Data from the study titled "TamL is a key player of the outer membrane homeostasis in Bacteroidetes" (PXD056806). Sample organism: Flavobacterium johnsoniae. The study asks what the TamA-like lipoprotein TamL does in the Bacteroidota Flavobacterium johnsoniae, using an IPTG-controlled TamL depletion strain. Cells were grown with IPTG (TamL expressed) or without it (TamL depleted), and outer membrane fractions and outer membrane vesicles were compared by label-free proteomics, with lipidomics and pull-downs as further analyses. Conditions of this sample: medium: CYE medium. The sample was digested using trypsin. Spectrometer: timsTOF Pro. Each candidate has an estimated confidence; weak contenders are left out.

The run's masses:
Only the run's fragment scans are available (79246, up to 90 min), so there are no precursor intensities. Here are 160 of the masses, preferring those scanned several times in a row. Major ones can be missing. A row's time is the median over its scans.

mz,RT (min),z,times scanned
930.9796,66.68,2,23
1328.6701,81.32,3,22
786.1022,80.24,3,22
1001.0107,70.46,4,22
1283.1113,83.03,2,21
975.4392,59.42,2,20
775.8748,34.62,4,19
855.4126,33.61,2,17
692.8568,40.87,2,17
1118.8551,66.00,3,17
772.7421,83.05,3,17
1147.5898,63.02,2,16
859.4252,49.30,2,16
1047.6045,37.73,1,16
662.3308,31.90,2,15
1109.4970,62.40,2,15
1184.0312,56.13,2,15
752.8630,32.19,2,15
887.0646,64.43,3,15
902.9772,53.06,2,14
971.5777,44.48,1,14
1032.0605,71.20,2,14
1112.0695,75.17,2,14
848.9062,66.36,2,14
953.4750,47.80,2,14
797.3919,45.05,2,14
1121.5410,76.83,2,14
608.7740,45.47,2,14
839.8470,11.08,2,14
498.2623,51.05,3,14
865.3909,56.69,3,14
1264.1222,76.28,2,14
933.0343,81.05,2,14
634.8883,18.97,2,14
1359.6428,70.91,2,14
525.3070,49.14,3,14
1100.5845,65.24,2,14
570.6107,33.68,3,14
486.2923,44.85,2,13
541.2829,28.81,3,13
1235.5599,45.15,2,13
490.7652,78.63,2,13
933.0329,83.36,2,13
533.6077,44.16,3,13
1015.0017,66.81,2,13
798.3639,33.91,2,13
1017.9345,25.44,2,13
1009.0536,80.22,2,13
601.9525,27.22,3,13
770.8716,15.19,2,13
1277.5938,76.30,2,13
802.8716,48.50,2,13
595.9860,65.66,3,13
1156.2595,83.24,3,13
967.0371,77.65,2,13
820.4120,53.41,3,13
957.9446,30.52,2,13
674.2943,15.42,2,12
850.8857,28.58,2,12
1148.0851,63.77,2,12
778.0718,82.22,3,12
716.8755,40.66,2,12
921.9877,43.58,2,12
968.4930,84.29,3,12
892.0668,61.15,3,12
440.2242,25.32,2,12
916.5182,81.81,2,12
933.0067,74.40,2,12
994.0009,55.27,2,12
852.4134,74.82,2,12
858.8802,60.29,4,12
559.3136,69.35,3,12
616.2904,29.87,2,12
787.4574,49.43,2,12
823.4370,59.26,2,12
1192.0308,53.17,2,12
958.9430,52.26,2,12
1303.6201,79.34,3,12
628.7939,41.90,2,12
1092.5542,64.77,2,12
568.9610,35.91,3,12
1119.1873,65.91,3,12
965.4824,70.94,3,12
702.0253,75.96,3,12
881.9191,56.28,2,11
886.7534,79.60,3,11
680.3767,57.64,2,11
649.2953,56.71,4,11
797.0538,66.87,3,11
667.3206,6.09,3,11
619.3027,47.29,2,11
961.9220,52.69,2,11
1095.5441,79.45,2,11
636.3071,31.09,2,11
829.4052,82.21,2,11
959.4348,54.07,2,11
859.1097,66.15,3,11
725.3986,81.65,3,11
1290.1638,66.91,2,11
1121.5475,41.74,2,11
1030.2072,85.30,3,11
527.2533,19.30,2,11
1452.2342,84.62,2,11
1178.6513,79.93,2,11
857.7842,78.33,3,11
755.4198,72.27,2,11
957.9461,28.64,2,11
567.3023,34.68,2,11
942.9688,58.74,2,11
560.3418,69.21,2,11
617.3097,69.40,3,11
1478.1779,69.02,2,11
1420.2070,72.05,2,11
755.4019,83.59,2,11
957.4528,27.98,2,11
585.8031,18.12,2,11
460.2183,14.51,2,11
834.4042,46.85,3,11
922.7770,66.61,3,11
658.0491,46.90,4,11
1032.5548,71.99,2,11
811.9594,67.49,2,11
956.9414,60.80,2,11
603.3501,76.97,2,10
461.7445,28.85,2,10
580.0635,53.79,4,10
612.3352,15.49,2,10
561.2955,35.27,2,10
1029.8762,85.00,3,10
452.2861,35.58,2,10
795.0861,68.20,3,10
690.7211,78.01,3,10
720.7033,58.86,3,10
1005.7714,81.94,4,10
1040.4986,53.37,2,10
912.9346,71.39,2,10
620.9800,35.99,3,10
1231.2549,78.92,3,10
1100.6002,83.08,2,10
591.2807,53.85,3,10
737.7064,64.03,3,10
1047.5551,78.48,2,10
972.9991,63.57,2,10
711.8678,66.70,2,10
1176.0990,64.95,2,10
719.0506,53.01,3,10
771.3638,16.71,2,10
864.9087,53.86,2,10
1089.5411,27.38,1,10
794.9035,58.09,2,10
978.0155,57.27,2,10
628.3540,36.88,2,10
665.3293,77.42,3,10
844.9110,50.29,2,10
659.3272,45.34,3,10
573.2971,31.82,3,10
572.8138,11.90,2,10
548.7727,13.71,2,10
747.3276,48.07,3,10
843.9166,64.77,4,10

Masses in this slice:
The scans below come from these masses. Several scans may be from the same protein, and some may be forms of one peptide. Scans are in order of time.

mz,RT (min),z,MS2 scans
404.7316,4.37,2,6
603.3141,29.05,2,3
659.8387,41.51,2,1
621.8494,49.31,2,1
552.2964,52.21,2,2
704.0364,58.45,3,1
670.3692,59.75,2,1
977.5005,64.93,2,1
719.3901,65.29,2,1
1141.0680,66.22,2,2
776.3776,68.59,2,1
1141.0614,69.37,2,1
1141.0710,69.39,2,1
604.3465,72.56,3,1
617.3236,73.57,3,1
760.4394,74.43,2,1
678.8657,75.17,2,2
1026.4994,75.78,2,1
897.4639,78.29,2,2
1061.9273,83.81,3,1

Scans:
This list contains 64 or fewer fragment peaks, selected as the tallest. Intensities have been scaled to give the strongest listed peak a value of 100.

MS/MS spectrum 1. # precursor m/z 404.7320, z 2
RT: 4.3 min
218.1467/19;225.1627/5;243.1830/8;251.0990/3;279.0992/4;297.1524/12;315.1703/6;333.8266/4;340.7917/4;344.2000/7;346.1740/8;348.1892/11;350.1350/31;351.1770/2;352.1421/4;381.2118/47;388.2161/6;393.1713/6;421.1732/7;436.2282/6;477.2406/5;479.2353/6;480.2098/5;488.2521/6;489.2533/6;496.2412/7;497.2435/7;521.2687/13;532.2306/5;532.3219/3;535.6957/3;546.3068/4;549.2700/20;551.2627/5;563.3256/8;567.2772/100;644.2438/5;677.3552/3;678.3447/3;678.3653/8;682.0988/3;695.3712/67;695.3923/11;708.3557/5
Assignments:
218.1467: y2 +AK
381.2118: y3 +Y
496.2412: y4 +D
567.2772: y5 +A
695.3712: y6 +K
348.1892: y6++
549.2700: y5-H2O
677.3552: y6-H2O
678.3447: y6-NH3
225.1627: b2-NH3
279.0992: internal-DY
350.1350: internal-ADY
421.1732: internal-ADYA
Candidate peptides:
- LKADYAK (confidence 0.95)
Protein: Cobalt-zinc-cadmium resistance protein CzcA (SAMN05444388_1253, A0A1M6Y2J2)

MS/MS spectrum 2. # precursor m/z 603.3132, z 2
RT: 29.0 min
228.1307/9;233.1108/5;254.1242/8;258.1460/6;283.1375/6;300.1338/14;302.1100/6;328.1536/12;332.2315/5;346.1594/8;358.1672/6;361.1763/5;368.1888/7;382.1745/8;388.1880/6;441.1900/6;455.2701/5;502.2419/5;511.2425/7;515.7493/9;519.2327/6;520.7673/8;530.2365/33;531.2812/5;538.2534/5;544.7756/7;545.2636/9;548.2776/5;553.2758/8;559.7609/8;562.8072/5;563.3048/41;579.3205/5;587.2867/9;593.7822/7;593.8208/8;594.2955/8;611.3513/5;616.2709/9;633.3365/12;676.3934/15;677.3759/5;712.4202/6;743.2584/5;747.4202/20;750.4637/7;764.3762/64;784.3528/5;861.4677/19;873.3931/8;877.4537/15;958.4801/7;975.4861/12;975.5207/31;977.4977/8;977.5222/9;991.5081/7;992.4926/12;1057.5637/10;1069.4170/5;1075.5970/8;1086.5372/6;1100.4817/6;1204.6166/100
Assignments:
563.3048: y5
676.3934: y6 +I
747.4202: y7 +A
861.4677: y8 +N
975.5207: y9 +N
530.2365: b5
258.1460: y2-H2O
958.4801: y9-NH3
1057.5637: y10-NH3
441.1900: b4-H2O
502.2419: a5
Candidate peptides:
- MVNNAISTVEK (confidence 0.99)
Protein: Cobalt-zinc-cadmium resistance protein CzcA (SAMN05444388_1253, A0A1M6Y2J2)

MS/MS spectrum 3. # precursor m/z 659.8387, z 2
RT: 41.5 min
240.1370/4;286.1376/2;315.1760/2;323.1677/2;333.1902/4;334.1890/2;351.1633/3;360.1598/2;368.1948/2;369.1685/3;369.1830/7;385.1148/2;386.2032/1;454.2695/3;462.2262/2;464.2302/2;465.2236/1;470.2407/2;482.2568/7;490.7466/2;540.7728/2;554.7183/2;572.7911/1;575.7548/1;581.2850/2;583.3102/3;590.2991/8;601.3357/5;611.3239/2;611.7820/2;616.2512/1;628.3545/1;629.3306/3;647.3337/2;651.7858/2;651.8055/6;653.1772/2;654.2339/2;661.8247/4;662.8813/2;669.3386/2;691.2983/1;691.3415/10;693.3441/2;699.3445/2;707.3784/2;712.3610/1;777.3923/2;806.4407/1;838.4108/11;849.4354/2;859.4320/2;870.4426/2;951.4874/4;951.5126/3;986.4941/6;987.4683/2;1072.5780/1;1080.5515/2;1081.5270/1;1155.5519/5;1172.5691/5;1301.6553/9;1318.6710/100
Assignments: none
Candidate peptides: no confident match

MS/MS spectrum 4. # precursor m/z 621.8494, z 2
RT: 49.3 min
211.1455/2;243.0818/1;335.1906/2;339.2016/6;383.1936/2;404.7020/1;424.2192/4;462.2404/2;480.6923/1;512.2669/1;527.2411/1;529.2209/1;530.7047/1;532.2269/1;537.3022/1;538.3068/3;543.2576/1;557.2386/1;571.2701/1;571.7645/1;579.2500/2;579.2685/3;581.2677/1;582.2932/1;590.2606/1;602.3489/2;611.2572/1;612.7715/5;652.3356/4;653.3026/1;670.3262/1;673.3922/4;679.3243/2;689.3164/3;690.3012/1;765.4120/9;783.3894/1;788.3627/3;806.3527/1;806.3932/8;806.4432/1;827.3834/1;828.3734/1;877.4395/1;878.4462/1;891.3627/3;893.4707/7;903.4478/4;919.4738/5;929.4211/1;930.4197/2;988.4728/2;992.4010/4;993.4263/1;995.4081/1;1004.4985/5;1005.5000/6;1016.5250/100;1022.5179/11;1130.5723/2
Assignments:
335.1906: y3 +TSK
579.2685: y5 +DE
806.3932: y7 +QV
919.4738: y8 +L
1016.5250: y9 +P
211.1455: internal-IP
339.2016: internal-PLQ
Candidate peptides:
- IIPLQVDETSK (confidence 0.98)
Protein: Cobalt-zinc-cadmium resistance protein CzcA (SAMN05444388_1253, A0A1M6Y2J2)
Probably mixed in: SMEQLDLNYK, charge 2, m/z 620.80; its peaks: y3 424.2192, y4 537.3022, y6 765.4120, y7 893.4707, y8 1022.5179

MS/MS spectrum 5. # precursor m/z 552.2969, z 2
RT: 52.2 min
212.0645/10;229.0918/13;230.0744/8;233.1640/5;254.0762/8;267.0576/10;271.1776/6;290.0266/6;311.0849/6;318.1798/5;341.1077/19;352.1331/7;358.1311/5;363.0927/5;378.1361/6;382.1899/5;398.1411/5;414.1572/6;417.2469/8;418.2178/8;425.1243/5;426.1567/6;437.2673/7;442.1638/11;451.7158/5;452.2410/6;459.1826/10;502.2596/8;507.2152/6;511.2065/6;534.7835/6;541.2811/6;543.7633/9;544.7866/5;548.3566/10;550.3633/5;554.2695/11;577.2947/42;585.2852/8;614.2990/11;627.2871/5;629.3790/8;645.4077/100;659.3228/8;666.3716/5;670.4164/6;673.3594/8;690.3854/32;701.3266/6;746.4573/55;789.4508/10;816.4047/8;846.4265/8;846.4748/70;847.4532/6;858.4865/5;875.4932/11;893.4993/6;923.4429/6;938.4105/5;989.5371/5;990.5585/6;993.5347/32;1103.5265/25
Assignments:
548.3566: y4
645.4077: y5 +P
746.4573: y6 +T
875.4932: y7 +E
989.5371: y8 +N
229.0918: b2 +NN
358.1311: b3 +E
459.1826: b4 +T
816.4047: b7 +PLF
271.1776: y2-NH3
858.4865: y7-NH3
212.0645: b2-NH3
341.1077: b3-NH3
442.1638: b4-NH3
Candidate peptides:
- NNETPLFIR (confidence 0.99)
Protein: Cobalt-zinc-cadmium resistance protein CzcA (SAMN05444388_1253, A0A1M6Y2J2)

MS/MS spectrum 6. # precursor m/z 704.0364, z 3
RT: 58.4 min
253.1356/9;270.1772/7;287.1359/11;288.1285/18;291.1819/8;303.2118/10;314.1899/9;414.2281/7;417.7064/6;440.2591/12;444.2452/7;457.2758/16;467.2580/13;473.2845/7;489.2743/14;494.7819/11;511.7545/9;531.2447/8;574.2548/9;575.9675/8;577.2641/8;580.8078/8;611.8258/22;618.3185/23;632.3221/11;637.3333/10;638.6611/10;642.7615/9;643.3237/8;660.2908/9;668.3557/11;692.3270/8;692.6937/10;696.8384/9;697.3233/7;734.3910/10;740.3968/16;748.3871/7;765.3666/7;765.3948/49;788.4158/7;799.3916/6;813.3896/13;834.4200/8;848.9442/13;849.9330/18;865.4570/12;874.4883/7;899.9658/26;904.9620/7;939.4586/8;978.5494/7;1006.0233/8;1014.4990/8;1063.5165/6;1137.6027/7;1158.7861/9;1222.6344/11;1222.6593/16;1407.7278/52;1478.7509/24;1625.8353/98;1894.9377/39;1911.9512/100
Assignments:
303.2118: y2 +KR
489.2743: y4 +GE
618.3185: y5 +E
765.3948: y6 +F
1222.6344: y11
611.8258: y11++
1407.7278: y13 +GQ
1478.7509: y14 +A
1625.8353: y15 +F
848.9442: y16++ +A
1911.9512: y18 +NT
1006.0233: y19++ +V
414.2281: b4
1894.9377: y18-NH3
467.2580: b5-H2O
287.1359: internal-NTA
Candidate peptides:
- VVNTAFAGQSTGLVFEGEKR (confidence 0.99)
Protein: Cobalt-zinc-cadmium resistance protein CzcA (SAMN05444388_1253, A0A1M6Y2J2)

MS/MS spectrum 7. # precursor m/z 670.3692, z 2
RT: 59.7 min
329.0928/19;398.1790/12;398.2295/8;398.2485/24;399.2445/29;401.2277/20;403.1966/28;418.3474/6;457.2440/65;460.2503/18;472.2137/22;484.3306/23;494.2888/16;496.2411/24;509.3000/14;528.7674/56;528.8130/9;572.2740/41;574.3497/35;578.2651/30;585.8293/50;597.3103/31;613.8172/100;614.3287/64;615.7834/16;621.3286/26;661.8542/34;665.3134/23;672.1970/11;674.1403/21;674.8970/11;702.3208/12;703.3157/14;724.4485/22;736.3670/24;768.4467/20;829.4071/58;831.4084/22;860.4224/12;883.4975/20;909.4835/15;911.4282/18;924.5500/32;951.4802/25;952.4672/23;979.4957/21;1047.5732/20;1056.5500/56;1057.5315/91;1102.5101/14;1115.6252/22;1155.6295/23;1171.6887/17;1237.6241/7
Assignments:
457.2440: y3 +YFK
572.2740: y4 +D
829.4071: y6 +KE
1056.5500: y8 +NI
528.7674: y8++
613.8172: y10++ +GL
768.4467: b7
883.4975: b8 +D
597.3103: b10++ +YF
494.2888: b5-NH3
661.8542: parent-NH3++
Candidate peptides:
- LGLNIKEDYFK (confidence 0.99)
Protein: Response regulator receiver domain-containing protein (SAMN05444388_11078, A0A1M5SPD1)

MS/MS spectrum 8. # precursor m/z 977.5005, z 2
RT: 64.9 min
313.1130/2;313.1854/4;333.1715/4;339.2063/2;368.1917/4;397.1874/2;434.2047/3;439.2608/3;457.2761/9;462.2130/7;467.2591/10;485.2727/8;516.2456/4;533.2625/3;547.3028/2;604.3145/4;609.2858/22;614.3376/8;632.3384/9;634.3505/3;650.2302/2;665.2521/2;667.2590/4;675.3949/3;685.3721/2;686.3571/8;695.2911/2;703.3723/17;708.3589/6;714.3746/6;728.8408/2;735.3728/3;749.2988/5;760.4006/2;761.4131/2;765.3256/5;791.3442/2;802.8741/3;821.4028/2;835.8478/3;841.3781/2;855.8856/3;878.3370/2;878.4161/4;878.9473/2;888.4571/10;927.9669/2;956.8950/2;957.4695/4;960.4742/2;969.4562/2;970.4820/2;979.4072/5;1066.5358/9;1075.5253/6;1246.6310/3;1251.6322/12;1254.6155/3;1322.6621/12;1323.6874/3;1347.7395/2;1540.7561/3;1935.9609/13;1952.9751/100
Compared with scan 6, the neutral mass is about 156.10 Da lighter. Moved by the same mass: scan 6's y4 to 333.1715 (y3 here), y5 to 462.2130 (y4 here), y6 to 609.2858 (y5 here), y11 to 1066.5358 (y10 here), y13 to 1251.6322 (y12 here).
Assignments:
333.1715: y3 +GEK
462.2130: y4 +E
609.2858: y5 +F
708.3589: y6 +V
1066.5358: y10
1251.6322: y12 +GQ
1322.6621: y13 +A
735.3728: y14++ +F
1540.7561: y15 +A
821.4028: y16++ +T
878.4161: y17++ +N
927.9669: y18++ +V
313.1854: b3 +VVN
485.2727: b5 +TA
632.3384: b6 +F
703.3723: b7 +A
760.4006: b8 +G
888.4571: b9 +Q
1246.6310: b13
467.2591: b5-H2O
614.3376: b6-H2O
685.3721: b7-H2O
686.3571: b7-NH3
957.4695: b10-H2O
457.2761: a5
434.2047: internal-NTAF
Candidate peptides:
- VVNTAFAGQSTGLVFEGEK (confidence 0.99)
Protein: Cobalt-zinc-cadmium resistance protein CzcA (SAMN05444388_1253, A0A1M6Y2J2)

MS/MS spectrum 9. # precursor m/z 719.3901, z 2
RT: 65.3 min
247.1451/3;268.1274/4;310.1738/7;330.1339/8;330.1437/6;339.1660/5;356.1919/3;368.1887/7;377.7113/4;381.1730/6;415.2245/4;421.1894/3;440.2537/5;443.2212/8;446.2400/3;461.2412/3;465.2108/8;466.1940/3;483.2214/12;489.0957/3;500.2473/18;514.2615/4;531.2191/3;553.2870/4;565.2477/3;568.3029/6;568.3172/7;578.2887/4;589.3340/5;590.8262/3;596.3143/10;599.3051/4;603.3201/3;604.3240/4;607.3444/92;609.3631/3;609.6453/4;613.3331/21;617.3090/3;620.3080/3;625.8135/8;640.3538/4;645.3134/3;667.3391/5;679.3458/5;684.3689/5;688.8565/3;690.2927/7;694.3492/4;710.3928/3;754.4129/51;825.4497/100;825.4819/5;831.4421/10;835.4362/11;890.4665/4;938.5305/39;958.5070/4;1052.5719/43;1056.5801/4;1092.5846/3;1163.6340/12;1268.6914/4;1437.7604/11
Assignments:
310.1738: y2 +YK
607.3444: y5 +PTV
754.4129: y6 +F
377.7113: y6++
825.4497: y7 +A
938.5305: y8 +I
1052.5719: y9 +N
590.8262: y10++ +Q
500.2473: b5
613.3331: b6 +I
684.3689: b7 +A
831.4421: b8 +F
589.3340: y5-H2O
625.8135: y11-NH3++
368.1887: b4-H2O
483.2214: b5-NH3
596.3143: b6-NH3
667.3391: b7-NH3
710.3928: parent-H2O++
330.1437: internal-SQN
356.1919: internal-QNI
446.2400: internal-NIAF
461.2412: internal-PTVY
Candidate peptides:
- GISQNIAFPTVYK (confidence 0.99)
Protein: Cobalt-zinc-cadmium resistance protein CzcA (SAMN05444388_1253, A0A1M6Y2J2)

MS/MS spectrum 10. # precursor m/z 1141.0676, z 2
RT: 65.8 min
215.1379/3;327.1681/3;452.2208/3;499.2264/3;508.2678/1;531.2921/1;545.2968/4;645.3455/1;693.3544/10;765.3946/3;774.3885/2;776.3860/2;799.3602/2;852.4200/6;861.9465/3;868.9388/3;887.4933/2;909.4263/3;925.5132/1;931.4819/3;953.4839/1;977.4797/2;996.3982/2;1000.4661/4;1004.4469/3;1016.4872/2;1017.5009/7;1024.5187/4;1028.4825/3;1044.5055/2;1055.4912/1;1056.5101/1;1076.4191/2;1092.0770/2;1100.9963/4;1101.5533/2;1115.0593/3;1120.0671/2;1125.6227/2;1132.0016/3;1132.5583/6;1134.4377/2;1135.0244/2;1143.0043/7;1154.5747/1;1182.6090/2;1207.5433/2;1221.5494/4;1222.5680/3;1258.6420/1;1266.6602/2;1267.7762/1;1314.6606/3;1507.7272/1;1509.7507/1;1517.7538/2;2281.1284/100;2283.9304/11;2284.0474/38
Assignments:
531.2921: y4
765.3946: y6 +AY
852.4200: y7 +S
953.4839: y8 +T
1024.5187: y9 +A
1507.7272: y13
215.1379: b2 +IT
645.3455: b6
774.3885: b7 +E
1016.4872: b9 +NQ
1132.5583: parent-NH3++
2281.1284: parent
Candidate peptides:
- ITESITENQLQATSAYLQN(deam)R (confidence 0.45)
- ITESITENQLQATSAYLQ(deam)NR (confidence 0.45)
The doubt is over which residue is modified.
Protein: Cobalt-zinc-cadmium resistance protein CzcA (SAMN05444388_1253, A0A1M6Y2J2)

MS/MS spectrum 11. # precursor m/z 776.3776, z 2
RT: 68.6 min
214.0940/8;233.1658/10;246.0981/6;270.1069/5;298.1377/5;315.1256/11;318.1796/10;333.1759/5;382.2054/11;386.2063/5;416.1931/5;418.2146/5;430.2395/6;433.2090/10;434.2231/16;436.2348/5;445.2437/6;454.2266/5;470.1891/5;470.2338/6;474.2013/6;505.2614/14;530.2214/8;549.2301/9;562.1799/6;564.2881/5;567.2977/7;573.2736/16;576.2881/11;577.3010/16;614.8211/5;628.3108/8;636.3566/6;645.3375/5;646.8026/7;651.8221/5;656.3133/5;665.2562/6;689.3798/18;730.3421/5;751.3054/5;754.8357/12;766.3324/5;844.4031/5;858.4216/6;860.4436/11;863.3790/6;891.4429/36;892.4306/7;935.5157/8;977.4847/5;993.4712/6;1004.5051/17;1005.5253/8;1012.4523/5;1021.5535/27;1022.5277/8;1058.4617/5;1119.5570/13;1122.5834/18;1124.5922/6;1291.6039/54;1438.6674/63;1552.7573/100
Assignments:
333.1759: y3 +ADK
434.2231: y4 +T
505.2614: y5 +A
576.2881: y6 +A
689.3798: y7 +L
891.4429: y9 +DS
1119.5570: y11 +DL
1291.6039: y13 +GD
1438.6674: y14 +F
318.1796: b3 +IFG
433.2090: b4 +D
863.3790: b8
530.2214: b5-H2O
233.1658: a2
Candidate peptides:
- IFGDDLDSLAATADK (confidence 0.98)
Protein: Cobalt-zinc-cadmium resistance protein CzcA (SAMN05444388_1253, A0A1M6Y2J2)

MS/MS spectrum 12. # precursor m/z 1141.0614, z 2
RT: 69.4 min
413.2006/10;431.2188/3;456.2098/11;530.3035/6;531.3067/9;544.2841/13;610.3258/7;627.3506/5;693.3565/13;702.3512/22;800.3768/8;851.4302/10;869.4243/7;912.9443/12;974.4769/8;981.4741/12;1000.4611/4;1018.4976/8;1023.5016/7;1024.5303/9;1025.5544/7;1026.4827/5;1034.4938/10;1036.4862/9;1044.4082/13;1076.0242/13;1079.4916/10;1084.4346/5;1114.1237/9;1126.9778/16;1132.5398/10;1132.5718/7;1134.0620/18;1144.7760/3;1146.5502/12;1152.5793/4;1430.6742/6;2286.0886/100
Assignments:
530.3035: y4
693.3565: y5 +Y
851.4302: y7 +SA
1023.5016: y9 +AT
869.4243: y15++
431.2188: b4
544.2841: b5 +I
1430.6742: b13
1076.0242: y19-NH3++
413.2006: b4-H2O
1000.4611: b9-NH3
1132.5398: parent-NH3++
Candidate peptides:
- ITESITEN(deam)QLQATSAYLQNR (confidence 0.30)
- ITESITENQLQ(deam)ATSAYLQNR (confidence 0.25)
- ITESITENQ(deam)LQATSAYLQNR (confidence 0.15)
- something unlisted (confidence 0.30)
The doubt is over which residue is modified.
Protein: Cobalt-zinc-cadmium resistance protein CzcA (SAMN05444388_1253, A0A1M6Y2J2), if the peptide is right

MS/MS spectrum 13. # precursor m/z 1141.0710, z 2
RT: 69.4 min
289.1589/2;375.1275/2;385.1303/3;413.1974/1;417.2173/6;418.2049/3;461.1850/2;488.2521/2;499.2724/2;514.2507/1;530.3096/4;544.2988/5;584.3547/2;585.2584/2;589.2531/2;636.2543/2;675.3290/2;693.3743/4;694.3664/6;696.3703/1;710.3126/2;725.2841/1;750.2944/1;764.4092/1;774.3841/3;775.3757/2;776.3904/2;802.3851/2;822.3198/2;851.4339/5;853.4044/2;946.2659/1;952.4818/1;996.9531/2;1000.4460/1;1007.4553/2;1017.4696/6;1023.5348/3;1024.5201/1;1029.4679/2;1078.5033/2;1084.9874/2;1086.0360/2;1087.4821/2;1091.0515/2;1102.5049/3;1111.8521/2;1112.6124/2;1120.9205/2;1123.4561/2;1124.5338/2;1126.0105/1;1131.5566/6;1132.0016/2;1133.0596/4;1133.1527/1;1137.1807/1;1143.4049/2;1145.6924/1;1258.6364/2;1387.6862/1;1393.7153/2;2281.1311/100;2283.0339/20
Assignments:
289.1589: y2 +NR
417.2173: y3 +Q
530.3096: y4 +L
693.3743: y5 +Y
764.4092: y6 +A
851.4339: y7 +S
952.4818: y8 +T
1023.5348: y9 +A
1393.7153: y12 +Q(deam)LQ
544.2988: b5
774.3841: b7 +TE
1017.4696: b9 +NQ(deam)
1258.6364: b11 +LQ
413.1974: b4-H2O
1000.4460: b9-NH3
2281.1311: parent
Candidate peptides:
- ITESITENQ(deam)LQATSAYLQNR (confidence 0.95)
Protein: Cobalt-zinc-cadmium resistance protein CzcA (SAMN05444388_1253, A0A1M6Y2J2)

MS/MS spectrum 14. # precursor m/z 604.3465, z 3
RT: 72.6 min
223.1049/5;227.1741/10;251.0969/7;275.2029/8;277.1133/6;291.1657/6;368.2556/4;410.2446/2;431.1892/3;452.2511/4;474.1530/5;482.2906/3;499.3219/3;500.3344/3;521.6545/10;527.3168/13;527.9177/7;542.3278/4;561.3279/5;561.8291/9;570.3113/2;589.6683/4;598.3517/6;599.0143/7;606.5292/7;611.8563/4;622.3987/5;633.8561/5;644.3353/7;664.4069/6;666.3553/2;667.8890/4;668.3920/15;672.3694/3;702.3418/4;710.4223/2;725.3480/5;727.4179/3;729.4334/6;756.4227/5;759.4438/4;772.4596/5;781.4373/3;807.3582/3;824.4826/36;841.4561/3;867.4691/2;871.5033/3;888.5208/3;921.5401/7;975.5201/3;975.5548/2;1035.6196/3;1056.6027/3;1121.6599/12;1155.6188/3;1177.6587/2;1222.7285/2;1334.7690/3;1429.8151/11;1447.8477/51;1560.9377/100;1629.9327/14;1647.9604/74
Assignments:
275.2029: y2 +KK
664.4069: y5 +FEL
921.5401: y7 +KE
1121.6599: y9 +SL
561.3279: y9++
1334.7690: y11 +NV
667.8890: y11++
1447.8477: y12 +L
1560.9377: y13 +L
1647.9604: y14 +S
824.4826: y14++
499.3219: y4-H2O
1429.8151: y12-H2O
772.4596: y13-NH3++
1629.9327: y14-H2O
672.3694: b6-H2O
223.1049: a2
598.3517: parent-H2O+++
227.1741: internal-LL
Candidate peptides:
- YSLLNVSLKEFELKK (confidence 0.99)
Protein: Cobalt-zinc-cadmium resistance protein CzcA (SAMN05444388_1253, A0A1M6Y2J2)

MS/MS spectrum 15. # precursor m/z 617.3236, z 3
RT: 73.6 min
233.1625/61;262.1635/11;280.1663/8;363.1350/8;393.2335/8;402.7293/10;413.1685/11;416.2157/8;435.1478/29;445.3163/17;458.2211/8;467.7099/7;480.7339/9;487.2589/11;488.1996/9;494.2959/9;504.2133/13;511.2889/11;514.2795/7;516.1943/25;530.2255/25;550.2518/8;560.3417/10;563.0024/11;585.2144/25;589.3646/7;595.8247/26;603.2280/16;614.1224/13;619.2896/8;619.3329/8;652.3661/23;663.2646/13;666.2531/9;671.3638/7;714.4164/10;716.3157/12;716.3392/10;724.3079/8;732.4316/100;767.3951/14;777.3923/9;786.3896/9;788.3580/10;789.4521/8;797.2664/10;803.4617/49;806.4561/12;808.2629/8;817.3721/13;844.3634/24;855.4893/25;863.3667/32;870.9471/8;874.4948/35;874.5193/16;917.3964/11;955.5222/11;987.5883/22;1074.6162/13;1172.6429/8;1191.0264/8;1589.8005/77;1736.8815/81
Relative to scan 11, the neutral mass is about 298.21 Da heavier. Shared peaks include scan 11's b8. Moved by the same mass: scan 11's y4 to 732.4316 (y7 here), y5 to 803.4617 (y8 here), y6 to 874.4948 (y9 here), y7 to 987.5883 (y10 here), y13 to 1589.8005 (y16 here).
Assignments:
445.3163: y4
560.3417: y5 +D
732.4316: y7 +TA
803.4617: y8 +A
874.4948: y9 +A
987.5883: y10 +L
494.2959: y10++
1074.6162: y11 +S
1589.8005: y16
1736.8815: y17 +F
863.3667: b8
714.4164: y7-H2O
393.2335: y8-H2O++
786.3896: y16-H2O++
530.2255: b5-H2O
233.1625: a2
416.2157: internal-TADK
Candidate peptides:
- IFGDDLDSLAATADKLGK (confidence 0.99)
Protein: Cobalt-zinc-cadmium resistance protein CzcA (SAMN05444388_1253, A0A1M6Y2J2)

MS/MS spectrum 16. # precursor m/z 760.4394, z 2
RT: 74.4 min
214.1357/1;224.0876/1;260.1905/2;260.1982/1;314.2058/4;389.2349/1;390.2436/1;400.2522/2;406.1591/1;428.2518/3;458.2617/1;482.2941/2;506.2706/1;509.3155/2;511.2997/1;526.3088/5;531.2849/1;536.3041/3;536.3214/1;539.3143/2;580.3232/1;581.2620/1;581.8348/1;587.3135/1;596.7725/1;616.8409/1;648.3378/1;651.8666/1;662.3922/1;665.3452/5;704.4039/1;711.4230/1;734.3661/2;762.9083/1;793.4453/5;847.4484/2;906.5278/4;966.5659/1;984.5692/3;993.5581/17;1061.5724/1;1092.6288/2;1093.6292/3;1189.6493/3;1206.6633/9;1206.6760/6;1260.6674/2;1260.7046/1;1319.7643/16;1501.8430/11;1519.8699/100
Assignments:
260.1982: y2 +LK
389.2349: y3 +E
536.3041: y4 +F
665.3452: y5 +E
793.4453: y6 +K
906.5278: y7 +L
993.5581: y8 +S
1092.6288: y9 +V
1206.6760: y10 +N
1319.7643: y11 +L
314.2058: b3 +SLL
428.2518: b4 +N
984.5692: b9
1260.6674: b11 +FE
1189.6493: y10-NH3
651.8666: y11-NH3++
509.3155: b5-H2O
966.5659: b9-H2O
400.2522: a4
1519.8699: parent
406.1591: internal-EFE
458.2617: internal-SLKE
1093.6292: y9 isotope
Candidate peptides:
- SLLNVSLKEFELK (confidence 0.99)
Protein: Cobalt-zinc-cadmium resistance protein CzcA (SAMN05444388_1253, A0A1M6Y2J2)

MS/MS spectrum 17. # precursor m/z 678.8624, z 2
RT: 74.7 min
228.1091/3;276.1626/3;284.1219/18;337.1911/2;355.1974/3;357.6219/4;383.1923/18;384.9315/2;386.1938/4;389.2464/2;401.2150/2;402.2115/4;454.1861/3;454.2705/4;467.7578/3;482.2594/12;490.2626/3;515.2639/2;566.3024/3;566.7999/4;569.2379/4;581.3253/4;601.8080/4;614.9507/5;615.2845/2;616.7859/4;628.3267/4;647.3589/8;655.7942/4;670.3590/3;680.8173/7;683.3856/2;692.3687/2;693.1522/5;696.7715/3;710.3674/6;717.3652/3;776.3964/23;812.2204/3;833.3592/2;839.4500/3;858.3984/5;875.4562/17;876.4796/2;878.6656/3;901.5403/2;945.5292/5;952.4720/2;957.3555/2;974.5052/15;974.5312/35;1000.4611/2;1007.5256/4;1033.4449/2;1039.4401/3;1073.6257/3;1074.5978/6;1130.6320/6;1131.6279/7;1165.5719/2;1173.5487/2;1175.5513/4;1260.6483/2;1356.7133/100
Assignments:
647.3589: y5
776.3964: y6 +E
875.4562: y7 +V
974.5312: y8 +V
1130.6320: y10 +GV
284.1219: b3 +PEG
383.1923: b4 +V
482.2594: b5 +V
581.3253: b6 +V
710.3674: b7 +E
692.3687: b7-H2O
355.1974: a4
670.3590: parent-NH3++
1356.7133: parent
1131.6279: y10 isotope
Candidate peptides:
- PEGVVVEPFLDR (confidence 0.99)
Protein: Cobalt-zinc-cadmium resistance protein CzcA (SAMN05444388_1253, A0A1M6Y2J2)

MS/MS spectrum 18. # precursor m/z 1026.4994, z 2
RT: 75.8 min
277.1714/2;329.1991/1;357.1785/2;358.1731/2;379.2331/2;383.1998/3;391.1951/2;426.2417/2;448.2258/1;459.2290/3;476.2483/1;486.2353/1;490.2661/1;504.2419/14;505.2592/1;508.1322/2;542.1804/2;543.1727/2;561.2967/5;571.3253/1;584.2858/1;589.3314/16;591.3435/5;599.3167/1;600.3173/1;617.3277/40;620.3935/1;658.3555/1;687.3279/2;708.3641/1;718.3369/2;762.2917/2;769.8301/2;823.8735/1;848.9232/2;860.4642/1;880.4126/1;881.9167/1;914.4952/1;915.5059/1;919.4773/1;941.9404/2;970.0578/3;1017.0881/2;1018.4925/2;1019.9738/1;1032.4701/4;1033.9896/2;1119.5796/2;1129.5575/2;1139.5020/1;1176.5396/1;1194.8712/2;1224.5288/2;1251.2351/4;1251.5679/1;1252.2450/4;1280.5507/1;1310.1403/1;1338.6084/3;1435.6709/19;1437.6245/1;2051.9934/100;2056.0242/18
Assignments:
391.1951: y3 +DTR
490.2661: y4 +V
561.2967: y5 +A
708.3641: y6 +F
880.4126: y8 +GD
1251.5679: y11 +LEE
1338.6084: y12 +S
1435.6709: y13 +P
718.3369: y13++
357.1785: b4
504.2419: b5 +F
617.3277: b6 +I
914.4952: b9 +PSL
486.2353: b5-H2O
599.3167: b6-H2O
476.2483: a5
589.3314: a6
2051.9934: parent
Candidate peptides:
- LGGEFIPSLEEGDFAVDTR (confidence 0.99)
Protein: Cobalt-zinc-cadmium resistance protein CzcA (SAMN05444388_1253, A0A1M6Y2J2)

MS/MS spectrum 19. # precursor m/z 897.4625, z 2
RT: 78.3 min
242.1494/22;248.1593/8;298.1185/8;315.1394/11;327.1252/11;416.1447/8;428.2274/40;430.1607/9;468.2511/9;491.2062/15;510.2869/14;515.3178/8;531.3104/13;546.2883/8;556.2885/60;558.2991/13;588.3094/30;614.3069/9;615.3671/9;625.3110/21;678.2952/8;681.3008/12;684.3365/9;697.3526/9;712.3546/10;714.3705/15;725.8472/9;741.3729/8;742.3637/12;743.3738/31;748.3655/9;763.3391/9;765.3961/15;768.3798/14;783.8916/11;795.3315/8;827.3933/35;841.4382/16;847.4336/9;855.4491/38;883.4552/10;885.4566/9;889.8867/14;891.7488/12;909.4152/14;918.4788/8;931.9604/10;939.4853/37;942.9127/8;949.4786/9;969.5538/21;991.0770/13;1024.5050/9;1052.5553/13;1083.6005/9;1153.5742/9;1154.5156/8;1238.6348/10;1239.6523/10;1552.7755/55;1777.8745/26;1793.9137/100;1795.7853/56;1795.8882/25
Assignments:
510.2869: y4
625.3110: y5 +D
712.3546: y6 +S
939.4853: y8 +LN
1052.5553: y9 +L
1238.6348: y10 +W
1552.7755: y12 +WQ
242.1494: b2 +LQ
428.2274: b3 +W
556.2885: b4 +Q
742.3637: b5 +W
855.4491: b6 +L
768.3798: y12-NH3++
714.3705: a5
1793.9137: parent
614.3069: internal-WQWL
Candidate peptides:
- LQWQWLLNSDTVYK (confidence 0.99)
Protein: Cobalt-zinc-cadmium resistance protein CzcA (SAMN05444388_1253, A0A1M6Y2J2)

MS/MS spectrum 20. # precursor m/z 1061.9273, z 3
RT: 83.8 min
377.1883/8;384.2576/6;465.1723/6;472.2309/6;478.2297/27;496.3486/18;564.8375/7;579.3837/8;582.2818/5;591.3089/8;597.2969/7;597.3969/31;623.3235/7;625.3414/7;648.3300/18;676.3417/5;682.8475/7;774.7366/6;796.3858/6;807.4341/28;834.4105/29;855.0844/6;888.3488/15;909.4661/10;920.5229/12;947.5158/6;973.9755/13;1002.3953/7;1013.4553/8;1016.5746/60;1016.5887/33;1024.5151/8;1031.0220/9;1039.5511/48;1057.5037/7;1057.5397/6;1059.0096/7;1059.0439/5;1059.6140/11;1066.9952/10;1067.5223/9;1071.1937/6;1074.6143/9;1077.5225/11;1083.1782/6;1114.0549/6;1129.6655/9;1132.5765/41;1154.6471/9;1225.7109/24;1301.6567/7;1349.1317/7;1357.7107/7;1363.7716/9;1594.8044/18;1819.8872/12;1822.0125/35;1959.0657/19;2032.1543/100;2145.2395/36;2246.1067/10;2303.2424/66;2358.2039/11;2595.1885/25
Assignments:
564.8375: y10++
1225.7109: y11 +P
1822.0125: y17
2032.1543: y19 +PI
1016.5746: y19++
2145.2395: y20 +I
1129.6655: y21++ +L
1039.5511: b9
1959.0657: b18
Candidate peptides:
- NLEDVQNLLIPIPSGNQIPLSQLAEVQIK (confidence 0.60)
- something unlisted (confidence 0.40)
Protein: Cobalt-zinc-cadmium resistance protein CzcA (SAMN05444388_1253, A0A1M6Y2J2), if the peptide is right

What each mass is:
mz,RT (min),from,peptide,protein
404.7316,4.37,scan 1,LKADYAK,Cobalt-zinc-cadmium resistance protein CzcA (A0A1M6Y2J2)
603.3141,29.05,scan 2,MVNNAISTVEK,Cobalt-zinc-cadmium resistance protein CzcA (A0A1M6Y2J2)
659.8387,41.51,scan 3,unlabelled,-
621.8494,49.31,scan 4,IIPLQVDETSK,Cobalt-zinc-cadmium resistance protein CzcA (A0A1M6Y2J2)
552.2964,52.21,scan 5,NNETPLFIR,Cobalt-zinc-cadmium resistance protein CzcA (A0A1M6Y2J2)
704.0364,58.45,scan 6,VVNTAFAGQSTGLVFEGEKR,Cobalt-zinc-cadmium resistance protein CzcA (A0A1M6Y2J2)
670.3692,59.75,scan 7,LGLNIKEDYFK,Response regulator receiver domain-containing protein (A0A1M5SPD1)
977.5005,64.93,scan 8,VVNTAFAGQSTGLVFEGEK,Cobalt-zinc-cadmium resistance protein CzcA (A0A1M6Y2J2)
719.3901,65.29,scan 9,GISQNIAFPTVYK,Cobalt-zinc-cadmium resistance protein CzcA (A0A1M6Y2J2)
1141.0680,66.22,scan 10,ITESITENQLQATSAYLQN(deam)R (site uncertain),Cobalt-zinc-cadmium resistance protein CzcA (A0A1M6Y2J2)
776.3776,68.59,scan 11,IFGDDLDSLAATADK,Cobalt-zinc-cadmium resistance protein CzcA (A0A1M6Y2J2)
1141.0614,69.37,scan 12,ITESITEN(deam)QLQATSAYLQNR (only a guess),"Cobalt-zinc-cadmium resistance protein CzcA (A0A1M6Y2J2), if the peptide is right"
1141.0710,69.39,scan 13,ITESITENQ(deam)LQATSAYLQNR,Cobalt-zinc-cadmium resistance protein CzcA (A0A1M6Y2J2)
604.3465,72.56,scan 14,YSLLNVSLKEFELKK,Cobalt-zinc-cadmium resistance protein CzcA (A0A1M6Y2J2)
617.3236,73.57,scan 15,IFGDDLDSLAATADKLGK,Cobalt-zinc-cadmium resistance protein CzcA (A0A1M6Y2J2)
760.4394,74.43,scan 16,SLLNVSLKEFELK,Cobalt-zinc-cadmium resistance protein CzcA (A0A1M6Y2J2)
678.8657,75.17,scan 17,PEGVVVEPFLDR,Cobalt-zinc-cadmium resistance protein CzcA (A0A1M6Y2J2)
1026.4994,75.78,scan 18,LGGEFIPSLEEGDFAVDTR,Cobalt-zinc-cadmium resistance protein CzcA (A0A1M6Y2J2)
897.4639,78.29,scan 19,LQWQWLLNSDTVYK,Cobalt-zinc-cadmium resistance protein CzcA (A0A1M6Y2J2)
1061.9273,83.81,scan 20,NLEDVQNLLIPIPSGNQIPLSQLAEVQIK (uncertain),"Cobalt-zinc-cadmium resistance protein CzcA (A0A1M6Y2J2), if the peptide is right"

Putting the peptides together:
- Scans 1, 2, 4, 5, 6, 8, 9, 10, 11, 13, 14, 15, 16, 17, 18 and 19: 15 peptides of Cobalt-zinc-cadmium resistance protein CzcA (SAMN05444388_1253, A0A1M6Y2J2). These scans cover residues 256-264, 320-331, 334-344, 561-579, 691-708, 752-771, 1091-1097, 1128-1140, 1152-1166, 1239-1252, 1259-1269 and 1348-1367 of its 1446 residues. Scans 12 and 20 may belong here too.